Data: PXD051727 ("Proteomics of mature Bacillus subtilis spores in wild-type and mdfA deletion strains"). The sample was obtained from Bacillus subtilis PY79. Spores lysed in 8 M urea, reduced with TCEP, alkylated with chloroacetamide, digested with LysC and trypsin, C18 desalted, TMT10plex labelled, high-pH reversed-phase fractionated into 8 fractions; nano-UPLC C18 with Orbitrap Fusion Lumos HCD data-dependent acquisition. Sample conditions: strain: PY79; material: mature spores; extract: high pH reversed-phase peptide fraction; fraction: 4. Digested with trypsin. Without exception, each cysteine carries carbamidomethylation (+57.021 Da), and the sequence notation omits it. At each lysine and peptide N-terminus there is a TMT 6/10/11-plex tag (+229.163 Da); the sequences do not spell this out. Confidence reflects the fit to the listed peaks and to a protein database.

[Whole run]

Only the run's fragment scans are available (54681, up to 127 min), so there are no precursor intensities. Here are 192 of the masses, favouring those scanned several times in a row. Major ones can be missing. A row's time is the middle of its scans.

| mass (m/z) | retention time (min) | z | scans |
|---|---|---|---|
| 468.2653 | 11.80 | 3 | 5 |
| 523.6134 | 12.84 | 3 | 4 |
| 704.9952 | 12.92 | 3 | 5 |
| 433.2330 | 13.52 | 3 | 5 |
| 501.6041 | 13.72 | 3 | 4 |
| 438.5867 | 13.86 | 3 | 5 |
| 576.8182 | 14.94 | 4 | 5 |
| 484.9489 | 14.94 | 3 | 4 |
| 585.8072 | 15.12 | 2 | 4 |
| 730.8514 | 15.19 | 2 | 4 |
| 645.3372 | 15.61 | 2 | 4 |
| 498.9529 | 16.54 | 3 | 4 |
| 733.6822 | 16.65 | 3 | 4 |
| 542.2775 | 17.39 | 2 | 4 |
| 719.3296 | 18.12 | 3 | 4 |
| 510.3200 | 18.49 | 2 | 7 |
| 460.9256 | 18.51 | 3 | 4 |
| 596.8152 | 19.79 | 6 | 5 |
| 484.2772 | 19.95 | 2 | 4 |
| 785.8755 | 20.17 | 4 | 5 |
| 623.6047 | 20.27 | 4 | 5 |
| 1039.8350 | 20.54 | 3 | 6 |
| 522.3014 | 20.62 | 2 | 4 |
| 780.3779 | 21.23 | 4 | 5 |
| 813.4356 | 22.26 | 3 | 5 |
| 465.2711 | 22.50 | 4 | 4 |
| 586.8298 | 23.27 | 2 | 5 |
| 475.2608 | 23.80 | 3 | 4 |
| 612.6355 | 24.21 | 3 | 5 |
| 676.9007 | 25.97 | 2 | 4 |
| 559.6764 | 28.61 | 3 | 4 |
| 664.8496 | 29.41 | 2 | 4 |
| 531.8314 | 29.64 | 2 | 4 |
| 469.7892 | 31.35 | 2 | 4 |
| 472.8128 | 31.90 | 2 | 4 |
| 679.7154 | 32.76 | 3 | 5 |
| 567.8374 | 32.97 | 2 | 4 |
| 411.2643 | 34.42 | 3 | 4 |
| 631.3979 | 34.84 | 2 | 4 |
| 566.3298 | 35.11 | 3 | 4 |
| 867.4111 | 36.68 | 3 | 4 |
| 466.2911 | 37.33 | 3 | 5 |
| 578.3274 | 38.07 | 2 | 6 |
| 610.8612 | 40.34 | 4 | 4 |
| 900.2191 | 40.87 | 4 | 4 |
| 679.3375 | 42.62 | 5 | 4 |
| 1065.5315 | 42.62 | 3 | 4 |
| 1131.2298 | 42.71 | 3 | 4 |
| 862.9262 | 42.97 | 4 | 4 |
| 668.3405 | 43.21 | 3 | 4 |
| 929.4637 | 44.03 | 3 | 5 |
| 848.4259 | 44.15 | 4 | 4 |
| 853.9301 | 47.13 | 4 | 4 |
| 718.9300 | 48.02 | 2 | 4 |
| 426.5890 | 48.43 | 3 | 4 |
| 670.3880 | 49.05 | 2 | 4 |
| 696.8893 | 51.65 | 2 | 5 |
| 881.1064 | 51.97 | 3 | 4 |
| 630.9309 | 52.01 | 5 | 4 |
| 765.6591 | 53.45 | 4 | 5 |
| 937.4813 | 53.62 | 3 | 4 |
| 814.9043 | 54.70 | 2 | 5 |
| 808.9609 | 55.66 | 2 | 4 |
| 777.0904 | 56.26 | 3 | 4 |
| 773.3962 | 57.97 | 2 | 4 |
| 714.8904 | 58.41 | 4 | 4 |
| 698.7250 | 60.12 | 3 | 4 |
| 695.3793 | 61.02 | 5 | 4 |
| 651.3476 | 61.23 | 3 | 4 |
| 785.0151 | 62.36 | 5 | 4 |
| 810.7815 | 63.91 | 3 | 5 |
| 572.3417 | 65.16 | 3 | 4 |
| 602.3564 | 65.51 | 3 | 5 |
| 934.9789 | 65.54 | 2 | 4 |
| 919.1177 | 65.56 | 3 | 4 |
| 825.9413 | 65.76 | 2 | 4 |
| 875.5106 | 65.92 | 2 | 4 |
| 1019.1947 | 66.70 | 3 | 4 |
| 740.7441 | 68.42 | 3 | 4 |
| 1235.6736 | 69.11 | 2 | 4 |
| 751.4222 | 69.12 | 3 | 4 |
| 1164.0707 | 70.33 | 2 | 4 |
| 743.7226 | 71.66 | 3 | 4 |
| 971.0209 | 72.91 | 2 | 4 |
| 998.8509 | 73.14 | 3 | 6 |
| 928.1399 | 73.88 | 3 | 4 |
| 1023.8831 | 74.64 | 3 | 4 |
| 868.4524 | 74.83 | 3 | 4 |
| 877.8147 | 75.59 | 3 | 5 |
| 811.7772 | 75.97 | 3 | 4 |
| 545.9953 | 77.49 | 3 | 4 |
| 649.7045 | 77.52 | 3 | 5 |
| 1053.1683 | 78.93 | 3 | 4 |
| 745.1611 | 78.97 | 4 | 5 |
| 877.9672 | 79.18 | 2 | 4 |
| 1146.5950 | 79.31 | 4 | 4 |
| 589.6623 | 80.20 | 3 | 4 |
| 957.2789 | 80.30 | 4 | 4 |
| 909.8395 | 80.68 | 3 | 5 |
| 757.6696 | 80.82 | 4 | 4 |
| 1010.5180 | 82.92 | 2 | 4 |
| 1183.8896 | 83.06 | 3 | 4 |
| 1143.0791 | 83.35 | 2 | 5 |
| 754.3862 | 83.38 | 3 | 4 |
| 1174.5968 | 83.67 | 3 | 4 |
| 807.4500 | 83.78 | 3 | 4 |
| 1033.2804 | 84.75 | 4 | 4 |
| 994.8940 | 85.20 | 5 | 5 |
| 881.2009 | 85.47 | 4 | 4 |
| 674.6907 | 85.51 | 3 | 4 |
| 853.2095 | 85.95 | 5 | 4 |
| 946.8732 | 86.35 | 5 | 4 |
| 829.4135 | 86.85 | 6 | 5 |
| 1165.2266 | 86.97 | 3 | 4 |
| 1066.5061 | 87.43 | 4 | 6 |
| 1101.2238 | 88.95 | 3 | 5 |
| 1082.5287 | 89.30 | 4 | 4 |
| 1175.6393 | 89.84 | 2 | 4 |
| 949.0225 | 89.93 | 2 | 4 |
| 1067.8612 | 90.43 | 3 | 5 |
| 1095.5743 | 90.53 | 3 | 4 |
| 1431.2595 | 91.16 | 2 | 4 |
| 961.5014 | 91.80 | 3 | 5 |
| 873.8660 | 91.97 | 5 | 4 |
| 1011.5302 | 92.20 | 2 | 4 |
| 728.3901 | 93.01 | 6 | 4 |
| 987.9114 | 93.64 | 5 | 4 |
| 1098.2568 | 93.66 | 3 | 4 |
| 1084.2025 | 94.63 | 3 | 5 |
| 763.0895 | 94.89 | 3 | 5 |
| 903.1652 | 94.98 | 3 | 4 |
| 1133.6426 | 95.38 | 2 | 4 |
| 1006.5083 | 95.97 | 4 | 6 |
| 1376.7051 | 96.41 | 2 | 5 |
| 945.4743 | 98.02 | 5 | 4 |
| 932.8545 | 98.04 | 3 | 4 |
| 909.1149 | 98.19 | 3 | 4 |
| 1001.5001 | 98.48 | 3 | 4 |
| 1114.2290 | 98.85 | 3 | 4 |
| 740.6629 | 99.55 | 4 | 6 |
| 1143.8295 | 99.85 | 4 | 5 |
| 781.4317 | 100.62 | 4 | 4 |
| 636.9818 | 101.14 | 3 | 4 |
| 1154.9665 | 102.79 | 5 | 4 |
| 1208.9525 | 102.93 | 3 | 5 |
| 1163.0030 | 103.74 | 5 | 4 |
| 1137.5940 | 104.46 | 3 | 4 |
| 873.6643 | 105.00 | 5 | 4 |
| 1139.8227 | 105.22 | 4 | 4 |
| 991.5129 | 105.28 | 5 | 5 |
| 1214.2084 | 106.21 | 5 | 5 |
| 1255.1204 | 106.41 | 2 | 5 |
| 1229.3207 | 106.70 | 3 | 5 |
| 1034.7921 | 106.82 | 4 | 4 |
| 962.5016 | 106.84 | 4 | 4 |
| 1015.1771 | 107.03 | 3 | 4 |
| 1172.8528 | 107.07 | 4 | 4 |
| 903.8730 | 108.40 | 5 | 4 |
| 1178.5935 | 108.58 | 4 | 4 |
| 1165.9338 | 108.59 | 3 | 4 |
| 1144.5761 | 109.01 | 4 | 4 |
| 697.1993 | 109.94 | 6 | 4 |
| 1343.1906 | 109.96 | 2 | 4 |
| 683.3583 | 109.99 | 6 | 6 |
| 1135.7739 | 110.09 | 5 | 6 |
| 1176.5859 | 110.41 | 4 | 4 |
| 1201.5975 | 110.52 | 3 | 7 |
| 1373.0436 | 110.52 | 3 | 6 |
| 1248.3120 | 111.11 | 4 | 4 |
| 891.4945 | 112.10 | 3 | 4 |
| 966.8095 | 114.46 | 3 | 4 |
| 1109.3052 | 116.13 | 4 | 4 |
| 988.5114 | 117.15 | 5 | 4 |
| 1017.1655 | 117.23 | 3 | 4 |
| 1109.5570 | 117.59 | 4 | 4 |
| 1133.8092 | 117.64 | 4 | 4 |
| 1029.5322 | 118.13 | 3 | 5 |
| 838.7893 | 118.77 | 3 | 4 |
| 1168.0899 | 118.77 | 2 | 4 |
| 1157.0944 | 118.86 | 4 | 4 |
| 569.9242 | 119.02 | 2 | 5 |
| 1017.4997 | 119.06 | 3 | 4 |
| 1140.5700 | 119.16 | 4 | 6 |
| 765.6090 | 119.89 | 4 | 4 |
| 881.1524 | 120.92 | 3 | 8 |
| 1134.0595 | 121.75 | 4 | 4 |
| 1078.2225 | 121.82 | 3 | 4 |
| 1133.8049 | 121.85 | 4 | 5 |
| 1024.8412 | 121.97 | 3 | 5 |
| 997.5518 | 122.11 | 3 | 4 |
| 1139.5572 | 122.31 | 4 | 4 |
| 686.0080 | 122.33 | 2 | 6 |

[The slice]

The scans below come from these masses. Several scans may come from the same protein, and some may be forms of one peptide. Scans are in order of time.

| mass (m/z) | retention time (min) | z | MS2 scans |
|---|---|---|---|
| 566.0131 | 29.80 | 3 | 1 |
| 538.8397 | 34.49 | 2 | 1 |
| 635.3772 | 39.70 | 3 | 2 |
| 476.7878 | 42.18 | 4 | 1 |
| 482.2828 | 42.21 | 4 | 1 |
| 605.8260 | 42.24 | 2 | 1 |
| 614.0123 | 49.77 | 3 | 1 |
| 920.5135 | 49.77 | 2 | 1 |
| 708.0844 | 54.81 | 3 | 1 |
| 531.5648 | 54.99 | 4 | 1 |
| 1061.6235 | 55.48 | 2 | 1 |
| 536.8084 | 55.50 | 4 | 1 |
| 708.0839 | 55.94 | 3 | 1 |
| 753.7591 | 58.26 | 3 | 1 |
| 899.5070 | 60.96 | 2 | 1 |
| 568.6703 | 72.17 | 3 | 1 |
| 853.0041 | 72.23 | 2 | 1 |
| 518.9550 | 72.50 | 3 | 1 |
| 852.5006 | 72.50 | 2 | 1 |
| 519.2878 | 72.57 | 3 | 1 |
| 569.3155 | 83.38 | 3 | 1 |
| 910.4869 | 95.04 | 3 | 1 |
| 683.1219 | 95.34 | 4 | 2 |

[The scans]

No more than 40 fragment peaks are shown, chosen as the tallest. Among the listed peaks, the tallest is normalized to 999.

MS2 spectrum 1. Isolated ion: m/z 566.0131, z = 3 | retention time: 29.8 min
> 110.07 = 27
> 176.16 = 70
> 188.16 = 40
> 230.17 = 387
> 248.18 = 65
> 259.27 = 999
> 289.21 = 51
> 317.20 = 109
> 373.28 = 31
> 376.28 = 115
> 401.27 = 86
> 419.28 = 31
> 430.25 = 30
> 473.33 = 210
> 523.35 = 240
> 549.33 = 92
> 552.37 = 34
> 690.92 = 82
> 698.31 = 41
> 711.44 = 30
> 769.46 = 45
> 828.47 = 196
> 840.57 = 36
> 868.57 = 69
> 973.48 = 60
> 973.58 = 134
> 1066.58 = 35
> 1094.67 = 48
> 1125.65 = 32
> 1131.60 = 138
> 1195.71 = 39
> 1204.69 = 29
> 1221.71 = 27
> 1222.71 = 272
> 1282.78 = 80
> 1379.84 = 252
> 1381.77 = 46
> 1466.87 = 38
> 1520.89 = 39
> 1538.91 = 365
Candidates:
#1 SPPKPEEPK (99%)
Protein: SpoIVD-associated factor A (safA, O32062)
Annotation: {"376.28": "y1 +K", "473.33": "y2 +P", "828.47": "y5 +PEE", "1282.78": "y7 +PK", "1379.84": "y8 +P", "317.20": "b1 +S", "868.57": "b4 +PPK", "1094.67": "b6 +PE", "289.21": "a1", "840.57": "a4", "552.37": "internal PPK", "230.17": "whole tag"}

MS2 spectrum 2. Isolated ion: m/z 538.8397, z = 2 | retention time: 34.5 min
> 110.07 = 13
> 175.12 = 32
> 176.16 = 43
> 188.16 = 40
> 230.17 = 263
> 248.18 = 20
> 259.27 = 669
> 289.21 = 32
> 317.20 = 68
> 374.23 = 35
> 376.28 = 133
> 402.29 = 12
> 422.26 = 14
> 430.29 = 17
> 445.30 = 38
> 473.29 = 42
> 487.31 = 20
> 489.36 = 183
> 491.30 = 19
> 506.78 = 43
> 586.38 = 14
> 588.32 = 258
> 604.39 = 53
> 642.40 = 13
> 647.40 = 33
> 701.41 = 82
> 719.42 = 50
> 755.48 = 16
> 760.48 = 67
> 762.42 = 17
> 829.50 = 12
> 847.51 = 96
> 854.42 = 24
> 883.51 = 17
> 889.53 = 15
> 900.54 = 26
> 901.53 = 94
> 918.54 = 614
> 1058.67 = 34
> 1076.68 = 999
Candidates: no reliable match

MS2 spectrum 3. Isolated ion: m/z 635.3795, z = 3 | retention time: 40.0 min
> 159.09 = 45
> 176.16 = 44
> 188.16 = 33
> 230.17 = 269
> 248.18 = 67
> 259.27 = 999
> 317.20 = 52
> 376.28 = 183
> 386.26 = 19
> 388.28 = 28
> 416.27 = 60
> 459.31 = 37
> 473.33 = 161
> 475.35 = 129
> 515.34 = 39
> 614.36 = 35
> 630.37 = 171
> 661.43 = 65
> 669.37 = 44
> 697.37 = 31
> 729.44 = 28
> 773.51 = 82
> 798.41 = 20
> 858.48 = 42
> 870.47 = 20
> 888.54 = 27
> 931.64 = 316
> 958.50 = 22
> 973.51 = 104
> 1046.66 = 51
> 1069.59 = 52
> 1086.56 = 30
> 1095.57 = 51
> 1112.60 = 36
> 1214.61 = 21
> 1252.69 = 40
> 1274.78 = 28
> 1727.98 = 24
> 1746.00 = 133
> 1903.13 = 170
Candidates:
#1 SVVDVEDTKPK (99%)
Protein: SpoIVD-associated factor A (safA, O32062)
Annotation: {"376.28": "y1 +K", "473.33": "y2 +P", "931.64": "y4 +TK", "1046.66": "y5 +D", "1274.78": "y7 +VE", "317.20": "b1 +S", "416.27": "b2 +V", "515.34": "b3 +V", "630.37": "b4 +D", "729.44": "b5 +V", "858.48": "b6 +E", "973.51": "b7 +D", "388.28": "a2", "230.17": "whole tag"}

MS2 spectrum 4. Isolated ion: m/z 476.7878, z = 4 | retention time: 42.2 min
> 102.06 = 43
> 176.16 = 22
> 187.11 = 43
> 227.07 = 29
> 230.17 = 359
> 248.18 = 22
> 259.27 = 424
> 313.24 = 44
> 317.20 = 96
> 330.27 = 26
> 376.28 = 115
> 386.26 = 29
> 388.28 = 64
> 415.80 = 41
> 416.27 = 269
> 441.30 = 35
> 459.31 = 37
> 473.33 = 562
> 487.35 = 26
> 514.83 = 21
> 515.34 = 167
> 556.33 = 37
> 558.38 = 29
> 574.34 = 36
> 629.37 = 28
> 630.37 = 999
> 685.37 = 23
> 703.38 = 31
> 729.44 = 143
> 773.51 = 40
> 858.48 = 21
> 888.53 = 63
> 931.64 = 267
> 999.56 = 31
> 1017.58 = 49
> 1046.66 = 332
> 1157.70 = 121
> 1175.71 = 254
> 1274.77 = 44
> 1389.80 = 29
Same neutral mass as scan 3, in a different charge state, but 2 min later. The peaks in common include scan 3's b4, b5, b6, y1, y2, y4, y5 and y7.
Candidates:
#1 SVVDVEDTKPK (99%)
Protein: SpoIVD-associated factor A (safA, O32062)
Annotation: {"376.28": "y1 +K", "473.33": "y2 +P", "415.80": "y3 2+ +K", "931.64": "y4 +T", "1046.66": "y5 +D", "1175.71": "y6 +E", "1274.77": "y7 +V", "1389.80": "y8 +D", "317.20": "b1 +S", "416.27": "b2 +V", "515.34": "b3 +V", "630.37": "b4 +D", "729.44": "b5 +V", "858.48": "b6 +E", "514.83": "y5-H2O 2+", "1157.70": "y6-H2O", "388.28": "a2", "487.35": "a3", "441.30": "internal TK-H2O", "459.31": "internal TK", "556.33": "internal DTK-H2O", "574.34": "internal DTK", "703.38": "internal EDTK", "102.06": "E immonium", "230.17": "whole tag"}

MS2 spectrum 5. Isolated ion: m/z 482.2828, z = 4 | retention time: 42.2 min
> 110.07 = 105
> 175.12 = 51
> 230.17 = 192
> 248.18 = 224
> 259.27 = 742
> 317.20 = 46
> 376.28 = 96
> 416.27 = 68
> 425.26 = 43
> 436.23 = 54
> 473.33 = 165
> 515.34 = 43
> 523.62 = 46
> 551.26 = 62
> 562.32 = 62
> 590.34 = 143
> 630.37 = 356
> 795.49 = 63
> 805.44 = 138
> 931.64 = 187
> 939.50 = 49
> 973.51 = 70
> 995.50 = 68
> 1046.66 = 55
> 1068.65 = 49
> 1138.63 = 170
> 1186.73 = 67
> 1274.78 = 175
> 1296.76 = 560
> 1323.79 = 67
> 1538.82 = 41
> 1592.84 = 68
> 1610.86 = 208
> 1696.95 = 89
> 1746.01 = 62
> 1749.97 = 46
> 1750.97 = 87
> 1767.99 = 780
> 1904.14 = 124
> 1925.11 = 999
Relative to scan 4, this peptide measures about 21.98 Da heavier. Shared peaks include scan 4's b1, b2, b3, b4, y1, y2 and y4. Moved by the same mass: that scan's y5 to 1068.65, y7 to 1296.76.
Candidates:
#1 SVVDVEDTKPK with a sodium ion in place of a proton (+21.982 Da) (unlocalised) (90%)
Protein: SpoIVD-associated factor A (safA, O32062)
Annotation: {"376.28": "y1 +K", "473.33": "y2 +P", "931.64": "y4 +TK", "1068.65": "y5 +D(+21.98)", "1296.76": "y7 +VE", "317.20": "b1 +S", "416.27": "b2 +V", "515.34": "b3 +V", "630.37": "b4 +D", "230.17": "whole tag"}

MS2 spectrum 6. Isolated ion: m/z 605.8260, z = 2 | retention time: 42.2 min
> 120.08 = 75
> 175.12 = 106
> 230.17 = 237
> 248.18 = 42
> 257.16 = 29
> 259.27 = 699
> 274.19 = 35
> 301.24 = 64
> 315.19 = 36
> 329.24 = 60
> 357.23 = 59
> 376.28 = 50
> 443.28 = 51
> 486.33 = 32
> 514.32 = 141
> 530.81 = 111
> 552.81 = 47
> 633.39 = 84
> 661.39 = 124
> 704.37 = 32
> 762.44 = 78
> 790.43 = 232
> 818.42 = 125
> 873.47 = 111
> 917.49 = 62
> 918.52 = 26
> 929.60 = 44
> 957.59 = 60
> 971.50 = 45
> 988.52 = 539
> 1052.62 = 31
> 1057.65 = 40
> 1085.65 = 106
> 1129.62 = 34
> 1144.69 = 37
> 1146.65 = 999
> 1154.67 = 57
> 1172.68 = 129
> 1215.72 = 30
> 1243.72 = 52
Candidates:
#1 VNAFEM(+15.99)VR (99%)
Protein: Bacilliredoxin reductase Bdr (bdr, P50736)
Annotation: {"175.12": "y1 +R", "274.19": "y2 +V", "329.24": "b1 +V", "443.28": "b2 +N", "514.32": "b3 +A", "661.39": "b4 +F", "790.43": "b5 +E", "257.16": "y2-NH3", "357.23": "y3-CH4SO", "704.37": "y6-CH4SO", "818.42": "y7-CH4SO", "873.47": "b6-CH4SO", "301.24": "a1", "486.33": "a3", "633.39": "a4", "762.44": "a5", "120.08": "F immonium", "230.17": "whole tag"}

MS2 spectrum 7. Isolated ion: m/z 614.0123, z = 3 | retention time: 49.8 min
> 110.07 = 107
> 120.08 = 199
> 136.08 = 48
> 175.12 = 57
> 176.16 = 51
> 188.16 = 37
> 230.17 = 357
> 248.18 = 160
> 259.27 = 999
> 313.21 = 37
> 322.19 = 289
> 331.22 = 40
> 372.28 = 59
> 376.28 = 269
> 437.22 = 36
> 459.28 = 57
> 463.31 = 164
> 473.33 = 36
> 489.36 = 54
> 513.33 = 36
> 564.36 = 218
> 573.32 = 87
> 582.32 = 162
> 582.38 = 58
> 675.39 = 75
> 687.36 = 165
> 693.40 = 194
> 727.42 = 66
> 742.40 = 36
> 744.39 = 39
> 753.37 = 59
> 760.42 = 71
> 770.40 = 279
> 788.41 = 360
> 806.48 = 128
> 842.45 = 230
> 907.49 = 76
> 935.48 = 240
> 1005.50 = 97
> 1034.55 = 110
Candidates:
#1 TQNNTFVIETSK (99%)
Protein: Bacilliredoxin reductase Bdr (bdr, P50736)
Annotation: {"376.28": "y1 +K", "463.31": "y2 +S", "564.36": "y3 +T", "693.40": "y4 +E", "806.48": "y5 +I", "331.22": "b1 +T", "459.28": "b2 +Q", "573.32": "b3 +N", "687.36": "b4 +N", "788.41": "b5 +T", "935.48": "b6 +F", "1034.55": "b7 +V", "675.39": "y4-H2O", "770.40": "b5-H2O", "760.42": "a5", "907.49": "a6", "120.08": "F immonium", "230.17": "whole tag"}

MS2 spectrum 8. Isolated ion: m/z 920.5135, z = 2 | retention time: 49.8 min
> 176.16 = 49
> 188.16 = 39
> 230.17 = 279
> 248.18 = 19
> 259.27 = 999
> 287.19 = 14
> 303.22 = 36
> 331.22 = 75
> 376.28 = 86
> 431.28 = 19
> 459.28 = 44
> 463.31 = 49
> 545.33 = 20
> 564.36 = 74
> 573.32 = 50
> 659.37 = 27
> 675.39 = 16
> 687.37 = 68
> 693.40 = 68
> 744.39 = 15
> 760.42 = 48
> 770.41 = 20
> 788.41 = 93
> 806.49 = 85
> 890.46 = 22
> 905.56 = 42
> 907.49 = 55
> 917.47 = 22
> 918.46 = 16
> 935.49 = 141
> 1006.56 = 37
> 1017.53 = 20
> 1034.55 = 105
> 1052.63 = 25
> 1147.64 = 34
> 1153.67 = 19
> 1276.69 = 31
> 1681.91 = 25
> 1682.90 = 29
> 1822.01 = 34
Same neutral mass as scan 7, in a different charge state and at about the same time. Shared peaks include scan 7's b5, b6, b7, y1, y2, y3, y4 and y5.
Candidates:
#1 TQNNTFVIETSK (99%)
Protein: Bacilliredoxin reductase Bdr (bdr, P50736)
Annotation: {"376.28": "y1 +K", "463.31": "y2 +S", "564.36": "y3 +T", "693.40": "y4 +E", "806.49": "y5 +I", "905.56": "y6 +V", "1052.63": "y7 +F", "1153.67": "y8 +T", "331.22": "b1 +T", "459.28": "b2 +Q", "573.32": "b3 +N", "687.37": "b4 +N", "788.41": "b5 +T", "935.49": "b6 +F", "1034.55": "b7 +V", "1147.64": "b8 +I", "1276.69": "b9 +E", "675.39": "y4-H2O", "770.41": "b5-H2O", "917.47": "b6-H2O", "918.46": "b6-NH3", "1017.53": "b7-NH3", "303.22": "a1", "431.28": "a2", "545.33": "a3", "659.37": "a4", "760.42": "a5", "907.49": "a6", "1006.56": "a7", "230.17": "whole tag"}

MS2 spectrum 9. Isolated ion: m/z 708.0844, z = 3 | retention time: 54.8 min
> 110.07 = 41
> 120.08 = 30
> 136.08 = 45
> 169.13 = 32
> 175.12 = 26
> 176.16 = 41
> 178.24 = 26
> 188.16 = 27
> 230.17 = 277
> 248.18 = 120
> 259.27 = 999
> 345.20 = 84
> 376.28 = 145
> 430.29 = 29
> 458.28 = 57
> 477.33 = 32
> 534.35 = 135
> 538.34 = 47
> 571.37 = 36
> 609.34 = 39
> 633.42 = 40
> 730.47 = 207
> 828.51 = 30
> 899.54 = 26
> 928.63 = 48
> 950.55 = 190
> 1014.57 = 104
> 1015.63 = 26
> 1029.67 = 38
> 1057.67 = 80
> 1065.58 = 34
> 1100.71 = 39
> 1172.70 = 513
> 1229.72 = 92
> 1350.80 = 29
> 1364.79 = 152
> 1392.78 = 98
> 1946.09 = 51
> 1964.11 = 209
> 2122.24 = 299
Candidates:
#1 DILKEDGYPVGTK (99%)
Protein: Stage V sporulation protein AD (spoVAD, P40869)
Annotation: {"376.28": "y1 +K", "477.33": "y2 +T", "534.35": "y3 +G", "633.42": "y4 +V", "730.47": "y5 +P", "950.55": "y7 +GY", "1065.58": "y8 +D", "345.20": "b1 +D", "458.28": "b2 +I", "571.37": "b3 +L", "928.63": "b4 +K", "1057.67": "b5 +E", "1172.70": "b6 +D", "1229.72": "b7 +G", "1392.78": "b8 +Y", "430.29": "a2", "1029.67": "a5", "1364.79": "a8", "2122.24": "precursor", "136.08": "Y immonium", "230.17": "whole tag"}

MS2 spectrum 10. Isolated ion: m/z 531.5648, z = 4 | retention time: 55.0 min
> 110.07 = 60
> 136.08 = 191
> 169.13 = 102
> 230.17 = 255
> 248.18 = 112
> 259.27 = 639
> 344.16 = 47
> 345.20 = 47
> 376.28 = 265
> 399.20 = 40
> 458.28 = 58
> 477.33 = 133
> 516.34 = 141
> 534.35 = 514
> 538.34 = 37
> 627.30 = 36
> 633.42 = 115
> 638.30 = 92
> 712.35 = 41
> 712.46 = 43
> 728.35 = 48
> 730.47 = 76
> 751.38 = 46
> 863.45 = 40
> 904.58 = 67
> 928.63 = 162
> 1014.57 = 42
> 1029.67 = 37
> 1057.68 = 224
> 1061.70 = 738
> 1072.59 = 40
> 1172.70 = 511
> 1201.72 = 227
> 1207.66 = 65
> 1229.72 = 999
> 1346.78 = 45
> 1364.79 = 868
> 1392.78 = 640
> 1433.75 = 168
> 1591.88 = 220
Candidates:
#1 DILKEDGYPVGTK via the M+1 peak (99%)
Protein: Stage V sporulation protein AD (spoVAD, P40869)
Annotation: {"376.28": "y1 +K", "477.33": "y2 +T", "534.35": "y3 +G", "633.42": "y4 +V", "730.47": "y5 +P", "345.20": "b1 +D", "458.28": "b2 +I", "928.63": "b4 +LK", "1057.68": "b5 +E", "1172.70": "b6 +D", "1229.72": "b7 +G", "1392.78": "b8 +Y", "516.34": "y3-H2O", "712.46": "y5-H2O", "1029.67": "a5", "1201.72": "a7", "1364.79": "a8", "136.08": "Y immonium", "230.17": "whole tag"}

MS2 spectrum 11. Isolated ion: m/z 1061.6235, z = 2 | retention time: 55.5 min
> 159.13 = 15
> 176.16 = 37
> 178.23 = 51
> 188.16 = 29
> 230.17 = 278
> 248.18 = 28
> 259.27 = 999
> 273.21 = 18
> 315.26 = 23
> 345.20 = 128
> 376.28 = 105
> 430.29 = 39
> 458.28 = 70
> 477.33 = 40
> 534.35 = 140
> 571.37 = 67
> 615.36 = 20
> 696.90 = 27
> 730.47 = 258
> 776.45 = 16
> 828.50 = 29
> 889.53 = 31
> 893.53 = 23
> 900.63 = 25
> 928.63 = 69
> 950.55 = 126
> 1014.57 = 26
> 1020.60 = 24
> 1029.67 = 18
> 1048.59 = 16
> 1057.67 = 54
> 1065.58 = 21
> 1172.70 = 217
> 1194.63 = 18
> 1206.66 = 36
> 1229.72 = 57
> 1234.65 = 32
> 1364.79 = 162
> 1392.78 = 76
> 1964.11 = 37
Same neutral mass as scan 9, in a different charge state. The peaks in common include scan 9's b7, b8, y1, y2, y3, y5, y7 and y8.
Candidates:
#1 DILKEDGYPVGTK (99%)
Protein: Stage V sporulation protein AD (spoVAD, P40869)
Annotation: {"376.28": "y1 +K", "477.33": "y2 +T", "534.35": "y3 +G", "730.47": "y5 +PV", "893.53": "y6 +Y", "950.55": "y7 +G", "1065.58": "y8 +D", "1194.63": "y9 +E", "776.45": "y10 2+ +K", "889.53": "y12 2+ +IL", "345.20": "b1 +D", "458.28": "b2 +I", "571.37": "b3 +L", "928.63": "b4 +K", "1057.67": "b5 +E", "1172.70": "b6 +D", "1229.72": "b7 +G", "615.36": "b7 2+", "1392.78": "b8 +Y", "696.90": "b8 2+", "430.29": "a2", "900.63": "a4", "1029.67": "a5", "1364.79": "a8", "230.17": "whole tag"}

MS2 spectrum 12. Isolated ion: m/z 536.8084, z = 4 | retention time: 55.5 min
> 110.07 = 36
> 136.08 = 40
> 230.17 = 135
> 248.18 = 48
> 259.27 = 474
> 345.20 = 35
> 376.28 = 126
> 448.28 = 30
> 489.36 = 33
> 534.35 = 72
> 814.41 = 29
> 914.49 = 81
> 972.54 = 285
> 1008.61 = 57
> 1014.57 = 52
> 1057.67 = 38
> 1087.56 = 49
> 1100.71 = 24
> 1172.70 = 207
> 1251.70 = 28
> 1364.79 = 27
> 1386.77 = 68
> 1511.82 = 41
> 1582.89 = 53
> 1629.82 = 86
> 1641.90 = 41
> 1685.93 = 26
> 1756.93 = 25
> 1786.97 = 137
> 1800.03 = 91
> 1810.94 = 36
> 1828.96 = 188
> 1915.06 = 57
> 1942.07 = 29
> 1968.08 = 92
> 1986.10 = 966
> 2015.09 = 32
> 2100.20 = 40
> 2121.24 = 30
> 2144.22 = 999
Candidates: no peptide assigned

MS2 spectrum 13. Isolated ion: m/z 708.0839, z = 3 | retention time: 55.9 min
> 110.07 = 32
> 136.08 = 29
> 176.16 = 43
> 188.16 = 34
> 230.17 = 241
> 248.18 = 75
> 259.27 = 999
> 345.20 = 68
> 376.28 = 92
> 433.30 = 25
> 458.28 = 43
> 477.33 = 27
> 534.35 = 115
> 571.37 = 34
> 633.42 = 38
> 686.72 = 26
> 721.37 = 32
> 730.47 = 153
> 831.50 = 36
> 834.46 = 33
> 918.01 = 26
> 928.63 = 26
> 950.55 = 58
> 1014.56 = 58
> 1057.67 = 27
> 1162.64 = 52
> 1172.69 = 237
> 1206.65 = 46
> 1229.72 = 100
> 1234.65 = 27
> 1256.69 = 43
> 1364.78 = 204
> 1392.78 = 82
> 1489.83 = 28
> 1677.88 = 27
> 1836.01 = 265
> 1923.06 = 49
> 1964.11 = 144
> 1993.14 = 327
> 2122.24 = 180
Same precursor as scan 9. Recurring here: scan 9's b7, b8, y1, y2, y3, y4, y5 and y7.
Candidates:
#1 DILKEDGYPVGTK (99%)
Protein: Stage V sporulation protein AD (spoVAD, P40869)
Annotation: {"376.28": "y1 +K", "477.33": "y2 +T", "534.35": "y3 +G", "633.42": "y4 +V", "730.47": "y5 +P", "950.55": "y7 +GY", "345.20": "b1 +D", "458.28": "b2 +I", "571.37": "b3 +L", "928.63": "b4 +K", "1057.67": "b5 +E", "1172.69": "b6 +D", "1229.72": "b7 +G", "1392.78": "b8 +Y", "1489.83": "b9 +P", "1364.78": "a8", "2122.24": "precursor", "136.08": "Y immonium", "230.17": "whole tag"}

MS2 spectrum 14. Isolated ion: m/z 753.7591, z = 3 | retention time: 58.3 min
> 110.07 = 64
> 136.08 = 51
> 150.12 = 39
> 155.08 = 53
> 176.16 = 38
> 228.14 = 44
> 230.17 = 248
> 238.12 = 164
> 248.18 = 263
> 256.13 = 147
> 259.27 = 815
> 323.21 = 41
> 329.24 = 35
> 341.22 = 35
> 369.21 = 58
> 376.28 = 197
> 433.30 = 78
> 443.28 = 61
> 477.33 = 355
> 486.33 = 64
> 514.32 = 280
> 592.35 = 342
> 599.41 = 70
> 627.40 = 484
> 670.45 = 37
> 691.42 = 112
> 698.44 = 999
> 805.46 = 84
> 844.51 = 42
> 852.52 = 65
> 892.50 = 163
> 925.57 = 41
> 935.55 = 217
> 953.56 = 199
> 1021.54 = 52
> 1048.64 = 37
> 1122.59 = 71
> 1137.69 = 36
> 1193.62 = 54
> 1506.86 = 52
Candidates:
#1 VNAIAPGTIATESNVDTK (99%)
Protein: Glucose 1-dehydrogenase 2 (ycdF, P80869)
Annotation: {"376.28": "y1 +K", "477.33": "y2 +T", "592.35": "y3 +D", "691.42": "y4 +V", "805.46": "y5 +N", "892.50": "y6 +S", "1021.54": "y7 +E", "1122.59": "y8 +T", "1193.62": "y9 +A", "329.24": "b1 +V", "443.28": "b2 +N", "514.32": "b3 +A", "627.40": "b4 +I", "698.44": "b5 +A", "852.52": "b7 +PG", "953.56": "b8 +T", "1137.69": "b10 +IA", "935.55": "b8-H2O", "1048.64": "b9-H2O", "486.33": "a3", "599.41": "a4", "670.45": "a5", "925.57": "a8", "155.08": "internal PG", "238.12": "internal PGT-H2O", "256.13": "internal PGT", "369.21": "internal PGTI", "230.17": "whole tag"}

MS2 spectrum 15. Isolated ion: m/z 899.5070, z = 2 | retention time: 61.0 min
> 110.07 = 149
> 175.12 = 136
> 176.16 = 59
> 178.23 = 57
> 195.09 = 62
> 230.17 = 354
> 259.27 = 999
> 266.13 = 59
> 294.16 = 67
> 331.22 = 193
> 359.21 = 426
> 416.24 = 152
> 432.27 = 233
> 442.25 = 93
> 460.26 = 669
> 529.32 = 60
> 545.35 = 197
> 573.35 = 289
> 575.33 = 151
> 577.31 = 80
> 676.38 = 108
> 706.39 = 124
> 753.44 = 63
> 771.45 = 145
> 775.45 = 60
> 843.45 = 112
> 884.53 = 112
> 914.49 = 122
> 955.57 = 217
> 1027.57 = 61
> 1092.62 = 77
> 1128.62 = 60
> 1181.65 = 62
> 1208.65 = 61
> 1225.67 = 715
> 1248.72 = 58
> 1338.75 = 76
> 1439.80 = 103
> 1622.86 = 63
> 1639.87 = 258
Candidates:
#1 ETIPTIAHGVVFER (99%)
Protein: Stage V sporulation protein AD (spoVAD, P40869)
Annotation: {"175.12": "y1 +R", "706.39": "y6", "843.45": "y7 +H", "914.49": "y8 +A", "1027.57": "y9 +I", "1128.62": "y10 +T", "1225.67": "y11 +P", "1338.75": "y12 +I", "1439.80": "y13 +T", "359.21": "b1 +E", "460.26": "b2 +T", "573.35": "b3 +I", "771.45": "b5 +PT", "884.53": "b6 +I", "955.57": "b7 +A", "1092.62": "b8 +H", "575.33": "b9 2+ +G", "1248.72": "b10 +V", "1208.65": "y11-NH3", "442.25": "b2-H2O", "753.44": "b5-H2O", "331.22": "a1", "432.27": "a2", "545.35": "a3", "195.09": "internal HG", "266.13": "internal AHG", "294.16": "internal HGV", "577.31": "internal PTIAHG", "110.07": "H immonium", "230.17": "whole tag"}

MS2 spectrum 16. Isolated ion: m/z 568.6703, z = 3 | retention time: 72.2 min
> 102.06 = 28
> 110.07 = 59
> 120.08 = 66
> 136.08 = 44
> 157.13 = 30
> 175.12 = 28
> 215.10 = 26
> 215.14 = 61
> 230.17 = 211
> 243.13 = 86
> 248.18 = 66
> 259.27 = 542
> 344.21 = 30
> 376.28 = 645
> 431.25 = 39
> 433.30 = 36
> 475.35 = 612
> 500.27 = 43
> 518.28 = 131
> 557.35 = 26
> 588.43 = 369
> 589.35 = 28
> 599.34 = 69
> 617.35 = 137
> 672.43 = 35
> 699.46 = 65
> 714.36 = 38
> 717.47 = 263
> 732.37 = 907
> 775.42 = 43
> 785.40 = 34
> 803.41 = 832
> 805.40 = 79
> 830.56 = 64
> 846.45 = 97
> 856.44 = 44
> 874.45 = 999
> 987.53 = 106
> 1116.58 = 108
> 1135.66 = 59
Candidates:
#1 NSSVDAALELVK (99%)
Protein: Bacilliredoxin reductase Bdr (bdr, P50736)
Annotation: {"376.28": "y1 +K", "475.35": "y2 +V", "588.43": "y3 +L", "717.47": "y4 +E", "830.56": "y5 +L", "344.21": "b1 +N", "431.25": "b2 +S", "518.28": "b3 +S", "617.35": "b4 +V", "732.37": "b5 +D", "803.41": "b6 +A", "874.45": "b7 +A", "987.53": "b8 +L", "1116.58": "b9 +E", "699.46": "y4-H2O", "500.27": "b3-H2O", "599.34": "b4-H2O", "714.36": "b5-H2O", "785.40": "b6-H2O", "856.44": "b7-H2O", "589.35": "a4", "775.42": "a6", "846.45": "a7", "215.10": "internal VD", "215.14": "internal LE-CO", "243.13": "internal LE", "102.06": "E immonium", "230.17": "whole tag"}

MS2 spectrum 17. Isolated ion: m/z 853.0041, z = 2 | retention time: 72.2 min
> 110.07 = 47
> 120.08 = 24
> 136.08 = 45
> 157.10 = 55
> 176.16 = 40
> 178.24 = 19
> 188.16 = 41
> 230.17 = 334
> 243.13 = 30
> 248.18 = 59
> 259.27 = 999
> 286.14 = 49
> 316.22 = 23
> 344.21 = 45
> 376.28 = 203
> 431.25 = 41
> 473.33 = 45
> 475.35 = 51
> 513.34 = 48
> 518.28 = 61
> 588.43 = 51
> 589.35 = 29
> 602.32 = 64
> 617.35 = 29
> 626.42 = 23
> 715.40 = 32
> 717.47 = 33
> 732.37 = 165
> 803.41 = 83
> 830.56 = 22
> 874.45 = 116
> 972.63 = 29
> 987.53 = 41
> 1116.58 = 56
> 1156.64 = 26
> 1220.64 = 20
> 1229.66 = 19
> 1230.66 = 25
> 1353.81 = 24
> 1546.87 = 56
Candidates:
#1 NSSVDAALELVK via the M+1 peak (99%)
Protein: Bacilliredoxin reductase Bdr (bdr, P50736)
Annotation: {"376.28": "y1 +K", "475.35": "y2 +V", "588.43": "y3 +L", "717.47": "y4 +E", "830.56": "y5 +L", "972.63": "y7 +AA", "344.21": "b1 +N", "431.25": "b2 +S", "518.28": "b3 +S", "617.35": "b4 +V", "732.37": "b5 +D", "803.41": "b6 +A", "874.45": "b7 +A", "987.53": "b8 +L", "1116.58": "b9 +E", "1229.66": "b10 +L", "316.22": "a1", "589.35": "a4", "286.14": "internal VDA", "230.17": "whole tag", "1230.66": "b10 isotope"}

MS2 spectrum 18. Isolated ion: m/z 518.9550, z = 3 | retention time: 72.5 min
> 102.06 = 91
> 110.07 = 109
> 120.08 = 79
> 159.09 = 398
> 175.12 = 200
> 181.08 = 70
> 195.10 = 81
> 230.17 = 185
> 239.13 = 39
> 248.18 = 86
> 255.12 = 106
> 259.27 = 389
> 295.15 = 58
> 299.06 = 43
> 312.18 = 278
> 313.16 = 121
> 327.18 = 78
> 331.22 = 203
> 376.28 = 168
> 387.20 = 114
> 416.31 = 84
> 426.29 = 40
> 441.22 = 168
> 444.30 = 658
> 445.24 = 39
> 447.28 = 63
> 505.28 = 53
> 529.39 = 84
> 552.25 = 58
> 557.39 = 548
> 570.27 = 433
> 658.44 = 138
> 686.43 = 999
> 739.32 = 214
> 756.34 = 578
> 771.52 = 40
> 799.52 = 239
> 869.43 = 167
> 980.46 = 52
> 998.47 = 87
Candidates:
#1 TLIELWEEHR (99%)
Protein: Putative mannose-6-phosphate isomerase YvyI (yvyI, P39841)
Annotation: {"175.12": "y1 +R", "312.18": "y2 +H", "441.22": "y3 +E", "570.27": "y4 +E", "756.34": "y5 +W", "869.43": "y6 +L", "998.47": "y7 +E", "331.22": "b1 +T", "444.30": "b2 +L", "557.39": "b3 +I", "686.43": "b4 +E", "799.52": "b5 +L", "295.15": "y2-NH3", "552.25": "y4-H2O", "739.32": "y5-NH3", "980.46": "y7-H2O", "426.29": "b2-H2O", "416.31": "a2", "529.39": "a3", "658.44": "a4", "771.52": "a5", "102.06": "E immonium", "110.07": "H immonium", "159.09": "W immonium", "230.17": "whole tag"}

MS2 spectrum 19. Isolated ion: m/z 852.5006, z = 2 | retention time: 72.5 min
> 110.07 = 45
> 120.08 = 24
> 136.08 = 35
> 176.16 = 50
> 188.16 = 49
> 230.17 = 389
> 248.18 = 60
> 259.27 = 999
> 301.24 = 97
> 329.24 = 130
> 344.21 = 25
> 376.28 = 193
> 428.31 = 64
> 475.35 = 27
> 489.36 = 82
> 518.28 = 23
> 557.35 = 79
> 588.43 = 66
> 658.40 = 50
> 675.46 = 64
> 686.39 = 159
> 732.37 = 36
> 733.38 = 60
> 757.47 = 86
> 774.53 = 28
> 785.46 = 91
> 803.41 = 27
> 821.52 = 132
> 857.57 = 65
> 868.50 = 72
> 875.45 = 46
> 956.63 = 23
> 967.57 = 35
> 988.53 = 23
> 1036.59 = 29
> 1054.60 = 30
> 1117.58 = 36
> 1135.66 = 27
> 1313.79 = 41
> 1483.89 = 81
Same neutral mass as scan 16, at another charge and at about the same time. Recurring here: scan 16's b1, b3, b5, b6, y1, y2 and y3.
Candidates:
#1 NSSVDAALELVK (90%)
Protein: Bacilliredoxin reductase Bdr (bdr, P50736)
Annotation: {"376.28": "y1 +K", "475.35": "y2 +V", "588.43": "y3 +L", "344.21": "b1 +N", "518.28": "b3 +SS", "732.37": "b5 +VD", "803.41": "b6 +A", "230.17": "whole tag"}

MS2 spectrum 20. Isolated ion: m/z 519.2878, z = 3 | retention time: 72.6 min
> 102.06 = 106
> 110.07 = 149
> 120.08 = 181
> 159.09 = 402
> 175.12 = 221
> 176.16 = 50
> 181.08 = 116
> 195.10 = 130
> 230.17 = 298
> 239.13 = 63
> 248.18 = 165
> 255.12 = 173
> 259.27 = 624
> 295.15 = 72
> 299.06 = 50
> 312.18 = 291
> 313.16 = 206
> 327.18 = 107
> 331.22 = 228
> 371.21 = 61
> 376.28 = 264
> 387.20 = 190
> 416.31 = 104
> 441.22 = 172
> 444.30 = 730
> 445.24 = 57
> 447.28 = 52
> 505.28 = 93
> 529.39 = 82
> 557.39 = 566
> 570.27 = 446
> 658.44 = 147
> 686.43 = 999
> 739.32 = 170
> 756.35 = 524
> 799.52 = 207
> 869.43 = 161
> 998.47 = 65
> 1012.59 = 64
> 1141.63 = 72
Candidates:
#1 TLIELWEEHR via the M+1 peak (99%)
Protein: Putative mannose-6-phosphate isomerase YvyI (yvyI, P39841)
Annotation: {"175.12": "y1 +R", "312.18": "y2 +H", "441.22": "y3 +E", "570.27": "y4 +E", "756.35": "y5 +W", "869.43": "y6 +L", "998.47": "y7 +E", "331.22": "b1 +T", "444.30": "b2 +L", "557.39": "b3 +I", "686.43": "b4 +E", "799.52": "b5 +L", "295.15": "y2-NH3", "739.32": "y5-NH3", "416.31": "a2", "529.39": "a3", "658.44": "a4", "102.06": "E immonium", "110.07": "H immonium", "159.09": "W immonium", "230.17": "whole tag"}

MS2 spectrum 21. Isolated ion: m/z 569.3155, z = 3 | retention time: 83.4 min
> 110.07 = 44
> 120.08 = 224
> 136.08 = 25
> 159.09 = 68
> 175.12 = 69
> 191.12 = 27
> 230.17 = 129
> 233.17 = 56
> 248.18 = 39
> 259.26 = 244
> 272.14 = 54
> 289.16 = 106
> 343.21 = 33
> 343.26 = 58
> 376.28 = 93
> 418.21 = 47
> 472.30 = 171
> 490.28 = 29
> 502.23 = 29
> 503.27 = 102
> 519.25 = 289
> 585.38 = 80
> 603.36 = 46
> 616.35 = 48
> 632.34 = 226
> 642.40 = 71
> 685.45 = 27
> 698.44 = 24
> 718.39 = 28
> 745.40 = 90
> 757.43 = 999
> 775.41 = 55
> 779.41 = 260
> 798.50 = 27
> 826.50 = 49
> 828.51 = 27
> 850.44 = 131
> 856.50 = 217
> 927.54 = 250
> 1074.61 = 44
Candidates:
#1 LEIGDVAFITENR (99%)
Protein: Bacilliredoxin reductase Bdr (bdr, P50736)
Annotation: {"175.12": "y1 +R", "289.16": "y2 +N", "418.21": "y3 +E", "519.25": "y4 +T", "632.34": "y5 +I", "779.41": "y6 +F", "850.44": "y7 +A", "343.26": "b1 +L", "472.30": "b2 +E", "585.38": "b3 +I", "642.40": "b4 +G", "757.43": "b5 +D", "856.50": "b6 +V", "927.54": "b7 +A", "1074.61": "b8 +F", "272.14": "y2-NH3", "502.23": "y4-NH3", "828.51": "a6", "120.08": "F immonium", "230.17": "whole tag"}

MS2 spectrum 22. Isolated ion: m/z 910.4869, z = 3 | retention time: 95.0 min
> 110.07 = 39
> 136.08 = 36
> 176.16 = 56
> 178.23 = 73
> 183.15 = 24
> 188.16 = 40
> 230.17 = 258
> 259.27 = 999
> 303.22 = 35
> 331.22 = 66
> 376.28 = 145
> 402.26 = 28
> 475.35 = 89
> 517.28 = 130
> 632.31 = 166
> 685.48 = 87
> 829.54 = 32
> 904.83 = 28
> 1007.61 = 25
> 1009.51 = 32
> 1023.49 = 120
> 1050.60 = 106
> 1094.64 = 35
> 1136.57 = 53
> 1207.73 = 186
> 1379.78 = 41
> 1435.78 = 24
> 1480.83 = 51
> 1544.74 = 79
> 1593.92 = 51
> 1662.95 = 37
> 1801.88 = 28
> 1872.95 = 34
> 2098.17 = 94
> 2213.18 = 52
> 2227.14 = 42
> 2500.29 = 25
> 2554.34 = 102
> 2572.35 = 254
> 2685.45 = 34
Candidates: unknown

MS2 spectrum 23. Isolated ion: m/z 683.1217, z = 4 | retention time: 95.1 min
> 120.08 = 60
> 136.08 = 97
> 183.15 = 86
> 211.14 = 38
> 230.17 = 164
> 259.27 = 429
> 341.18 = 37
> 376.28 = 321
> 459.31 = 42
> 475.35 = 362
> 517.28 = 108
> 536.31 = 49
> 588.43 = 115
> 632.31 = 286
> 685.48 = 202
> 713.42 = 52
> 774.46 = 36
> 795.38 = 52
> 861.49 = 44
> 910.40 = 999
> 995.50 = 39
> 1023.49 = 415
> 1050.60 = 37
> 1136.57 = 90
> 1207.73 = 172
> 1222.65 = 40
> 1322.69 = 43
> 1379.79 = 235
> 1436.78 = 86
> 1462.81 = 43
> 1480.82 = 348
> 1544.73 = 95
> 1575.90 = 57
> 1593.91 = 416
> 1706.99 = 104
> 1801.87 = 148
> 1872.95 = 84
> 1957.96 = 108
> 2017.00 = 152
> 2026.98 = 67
Candidates:
#1 TADDYDLILTGDLSGVGSPIVK and a sodium ion in place of a proton (+21.982 Da), position not fixed by the fragments (90%)
Protein: Stage V sporulation protein AD (spoVAD, P40869)
Annotation: {"376.28": "y1 +K", "475.35": "y2 +V", "588.43": "y3 +I", "685.48": "y4 +P", "1480.82": "y13", "1593.91": "y14 +L", "1706.99": "y15 +I", "517.28": "b3 +TAD", "632.31": "b4 +D", "795.38": "b5 +Y", "910.40": "b6 +D", "1023.49": "b7 +L", "1136.57": "b8 +I", "1544.73": "b12", "1801.87": "b15 +LSG", "1957.96": "b17 +VG", "1462.81": "y13-H2O", "1575.90": "y14-H2O", "2026.98": "b18-H2O", "995.50": "a7", "183.15": "internal PI-CO", "211.14": "internal PI", "341.18": "internal VGSP", "136.08": "Y immonium", "230.17": "whole tag"}

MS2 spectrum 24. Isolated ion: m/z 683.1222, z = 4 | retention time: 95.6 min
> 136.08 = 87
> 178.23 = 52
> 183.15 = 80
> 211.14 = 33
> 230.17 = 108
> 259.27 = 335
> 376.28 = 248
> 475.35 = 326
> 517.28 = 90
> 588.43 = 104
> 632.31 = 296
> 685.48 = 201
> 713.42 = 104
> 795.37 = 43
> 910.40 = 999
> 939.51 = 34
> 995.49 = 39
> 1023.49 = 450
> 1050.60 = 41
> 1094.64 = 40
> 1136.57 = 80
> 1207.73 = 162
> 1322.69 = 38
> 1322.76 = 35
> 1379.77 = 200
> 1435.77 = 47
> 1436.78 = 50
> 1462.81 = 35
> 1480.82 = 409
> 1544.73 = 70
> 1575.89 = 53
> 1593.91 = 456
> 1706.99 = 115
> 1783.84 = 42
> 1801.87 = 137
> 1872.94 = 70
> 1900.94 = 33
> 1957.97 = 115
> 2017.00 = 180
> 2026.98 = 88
The same precursor as scan 23. The peaks in common include that scan's b17, y1, y2, y3, y4, y13, y14 and y15.
Candidates:
#1 TADDYDLILTGDLSGVGSPIVK + a sodium ion in place of a proton (+21.982 Da) (site open) (90%)
Protein: Stage V sporulation protein AD (spoVAD, P40869)
Annotation: {"376.28": "y1 +K", "475.35": "y2 +V", "588.43": "y3 +I", "685.48": "y4 +P", "1322.76": "y11", "1379.77": "y12 +G", "1480.82": "y13 +T", "1593.91": "y14 +L", "1706.99": "y15 +I", "517.28": "b3 +TAD", "632.31": "b4 +D", "795.37": "b5 +Y", "910.40": "b6 +D", "1023.49": "b7 +L", "1136.57": "b8 +I", "1544.73": "b12", "1801.87": "b15 +LSG", "1900.94": "b16 +V", "1957.97": "b17 +G", "1462.81": "y13-H2O", "1575.89": "y14-H2O", "2026.98": "b18-H2O", "995.49": "a7", "1872.94": "a16", "183.15": "internal PI-CO", "211.14": "internal PI", "136.08": "Y immonium", "230.17": "whole tag"}

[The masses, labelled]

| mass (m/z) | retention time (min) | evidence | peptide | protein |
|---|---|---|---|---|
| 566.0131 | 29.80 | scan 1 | SPPKPEEPK | safA |
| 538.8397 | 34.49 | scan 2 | unassigned | - |
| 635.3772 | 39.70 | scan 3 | SVVDVEDTKPK | safA |
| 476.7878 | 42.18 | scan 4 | SVVDVEDTKPK | safA |
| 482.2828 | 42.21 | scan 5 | SVVDVEDTKPK plus a sodium ion in place of a proton (+21.982 Da), site not determined | safA |
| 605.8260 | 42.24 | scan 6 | VNAFEM(+15.99)VR | bdr |
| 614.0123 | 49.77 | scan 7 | TQNNTFVIETSK | bdr |
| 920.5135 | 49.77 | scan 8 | TQNNTFVIETSK | bdr |
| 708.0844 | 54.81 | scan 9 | DILKEDGYPVGTK | spoVAD |
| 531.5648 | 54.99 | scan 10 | DILKEDGYPVGTK via the M+1 peak | spoVAD |
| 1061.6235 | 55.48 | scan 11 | DILKEDGYPVGTK | spoVAD |
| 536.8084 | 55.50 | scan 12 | unassigned | - |
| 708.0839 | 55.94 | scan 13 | DILKEDGYPVGTK | spoVAD |
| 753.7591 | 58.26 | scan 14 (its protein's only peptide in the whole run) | VNAIAPGTIATESNVDTK | ycdF (rests on one peptide) |
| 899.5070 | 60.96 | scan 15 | ETIPTIAHGVVFER | spoVAD |
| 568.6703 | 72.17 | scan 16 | NSSVDAALELVK | bdr |
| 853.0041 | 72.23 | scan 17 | NSSVDAALELVK via the M+1 peak | bdr |
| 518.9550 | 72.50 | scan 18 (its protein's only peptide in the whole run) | TLIELWEEHR | yvyI (rests on one peptide) |
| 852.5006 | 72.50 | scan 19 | NSSVDAALELVK | bdr |
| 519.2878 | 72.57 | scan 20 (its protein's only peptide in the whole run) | TLIELWEEHR via the M+1 peak | yvyI (rests on one peptide) |
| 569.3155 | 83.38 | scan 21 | LEIGDVAFITENR | bdr |
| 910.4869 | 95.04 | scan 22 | unassigned | - |
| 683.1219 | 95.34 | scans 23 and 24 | TADDYDLILTGDLSGVGSPIVK + a sodium ion in place of a proton (+21.982 Da) (site open) | spoVAD |

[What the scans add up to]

- Scans 1, 3, 4 and 5: 2 peptides of SpoIVD-associated factor A (safA, O32062). These scans cover residues 82-92 and 130-138 of its 387 residues.
- Scans 6, 7, 8, 16, 17, 19 and 21: 4 peptides of Bacilliredoxin reductase Bdr (bdr, P50736). These scans cover residues 57-69, 91-98, 103-114 and 167-178 of its 324 residues.
- Scans 9, 10, 11, 13, 15, 23 and 24: 3 peptides of Stage V sporulation protein AD (spoVAD, P40869). These scans cover residues 223-257 and 320-333 of its 338 residues.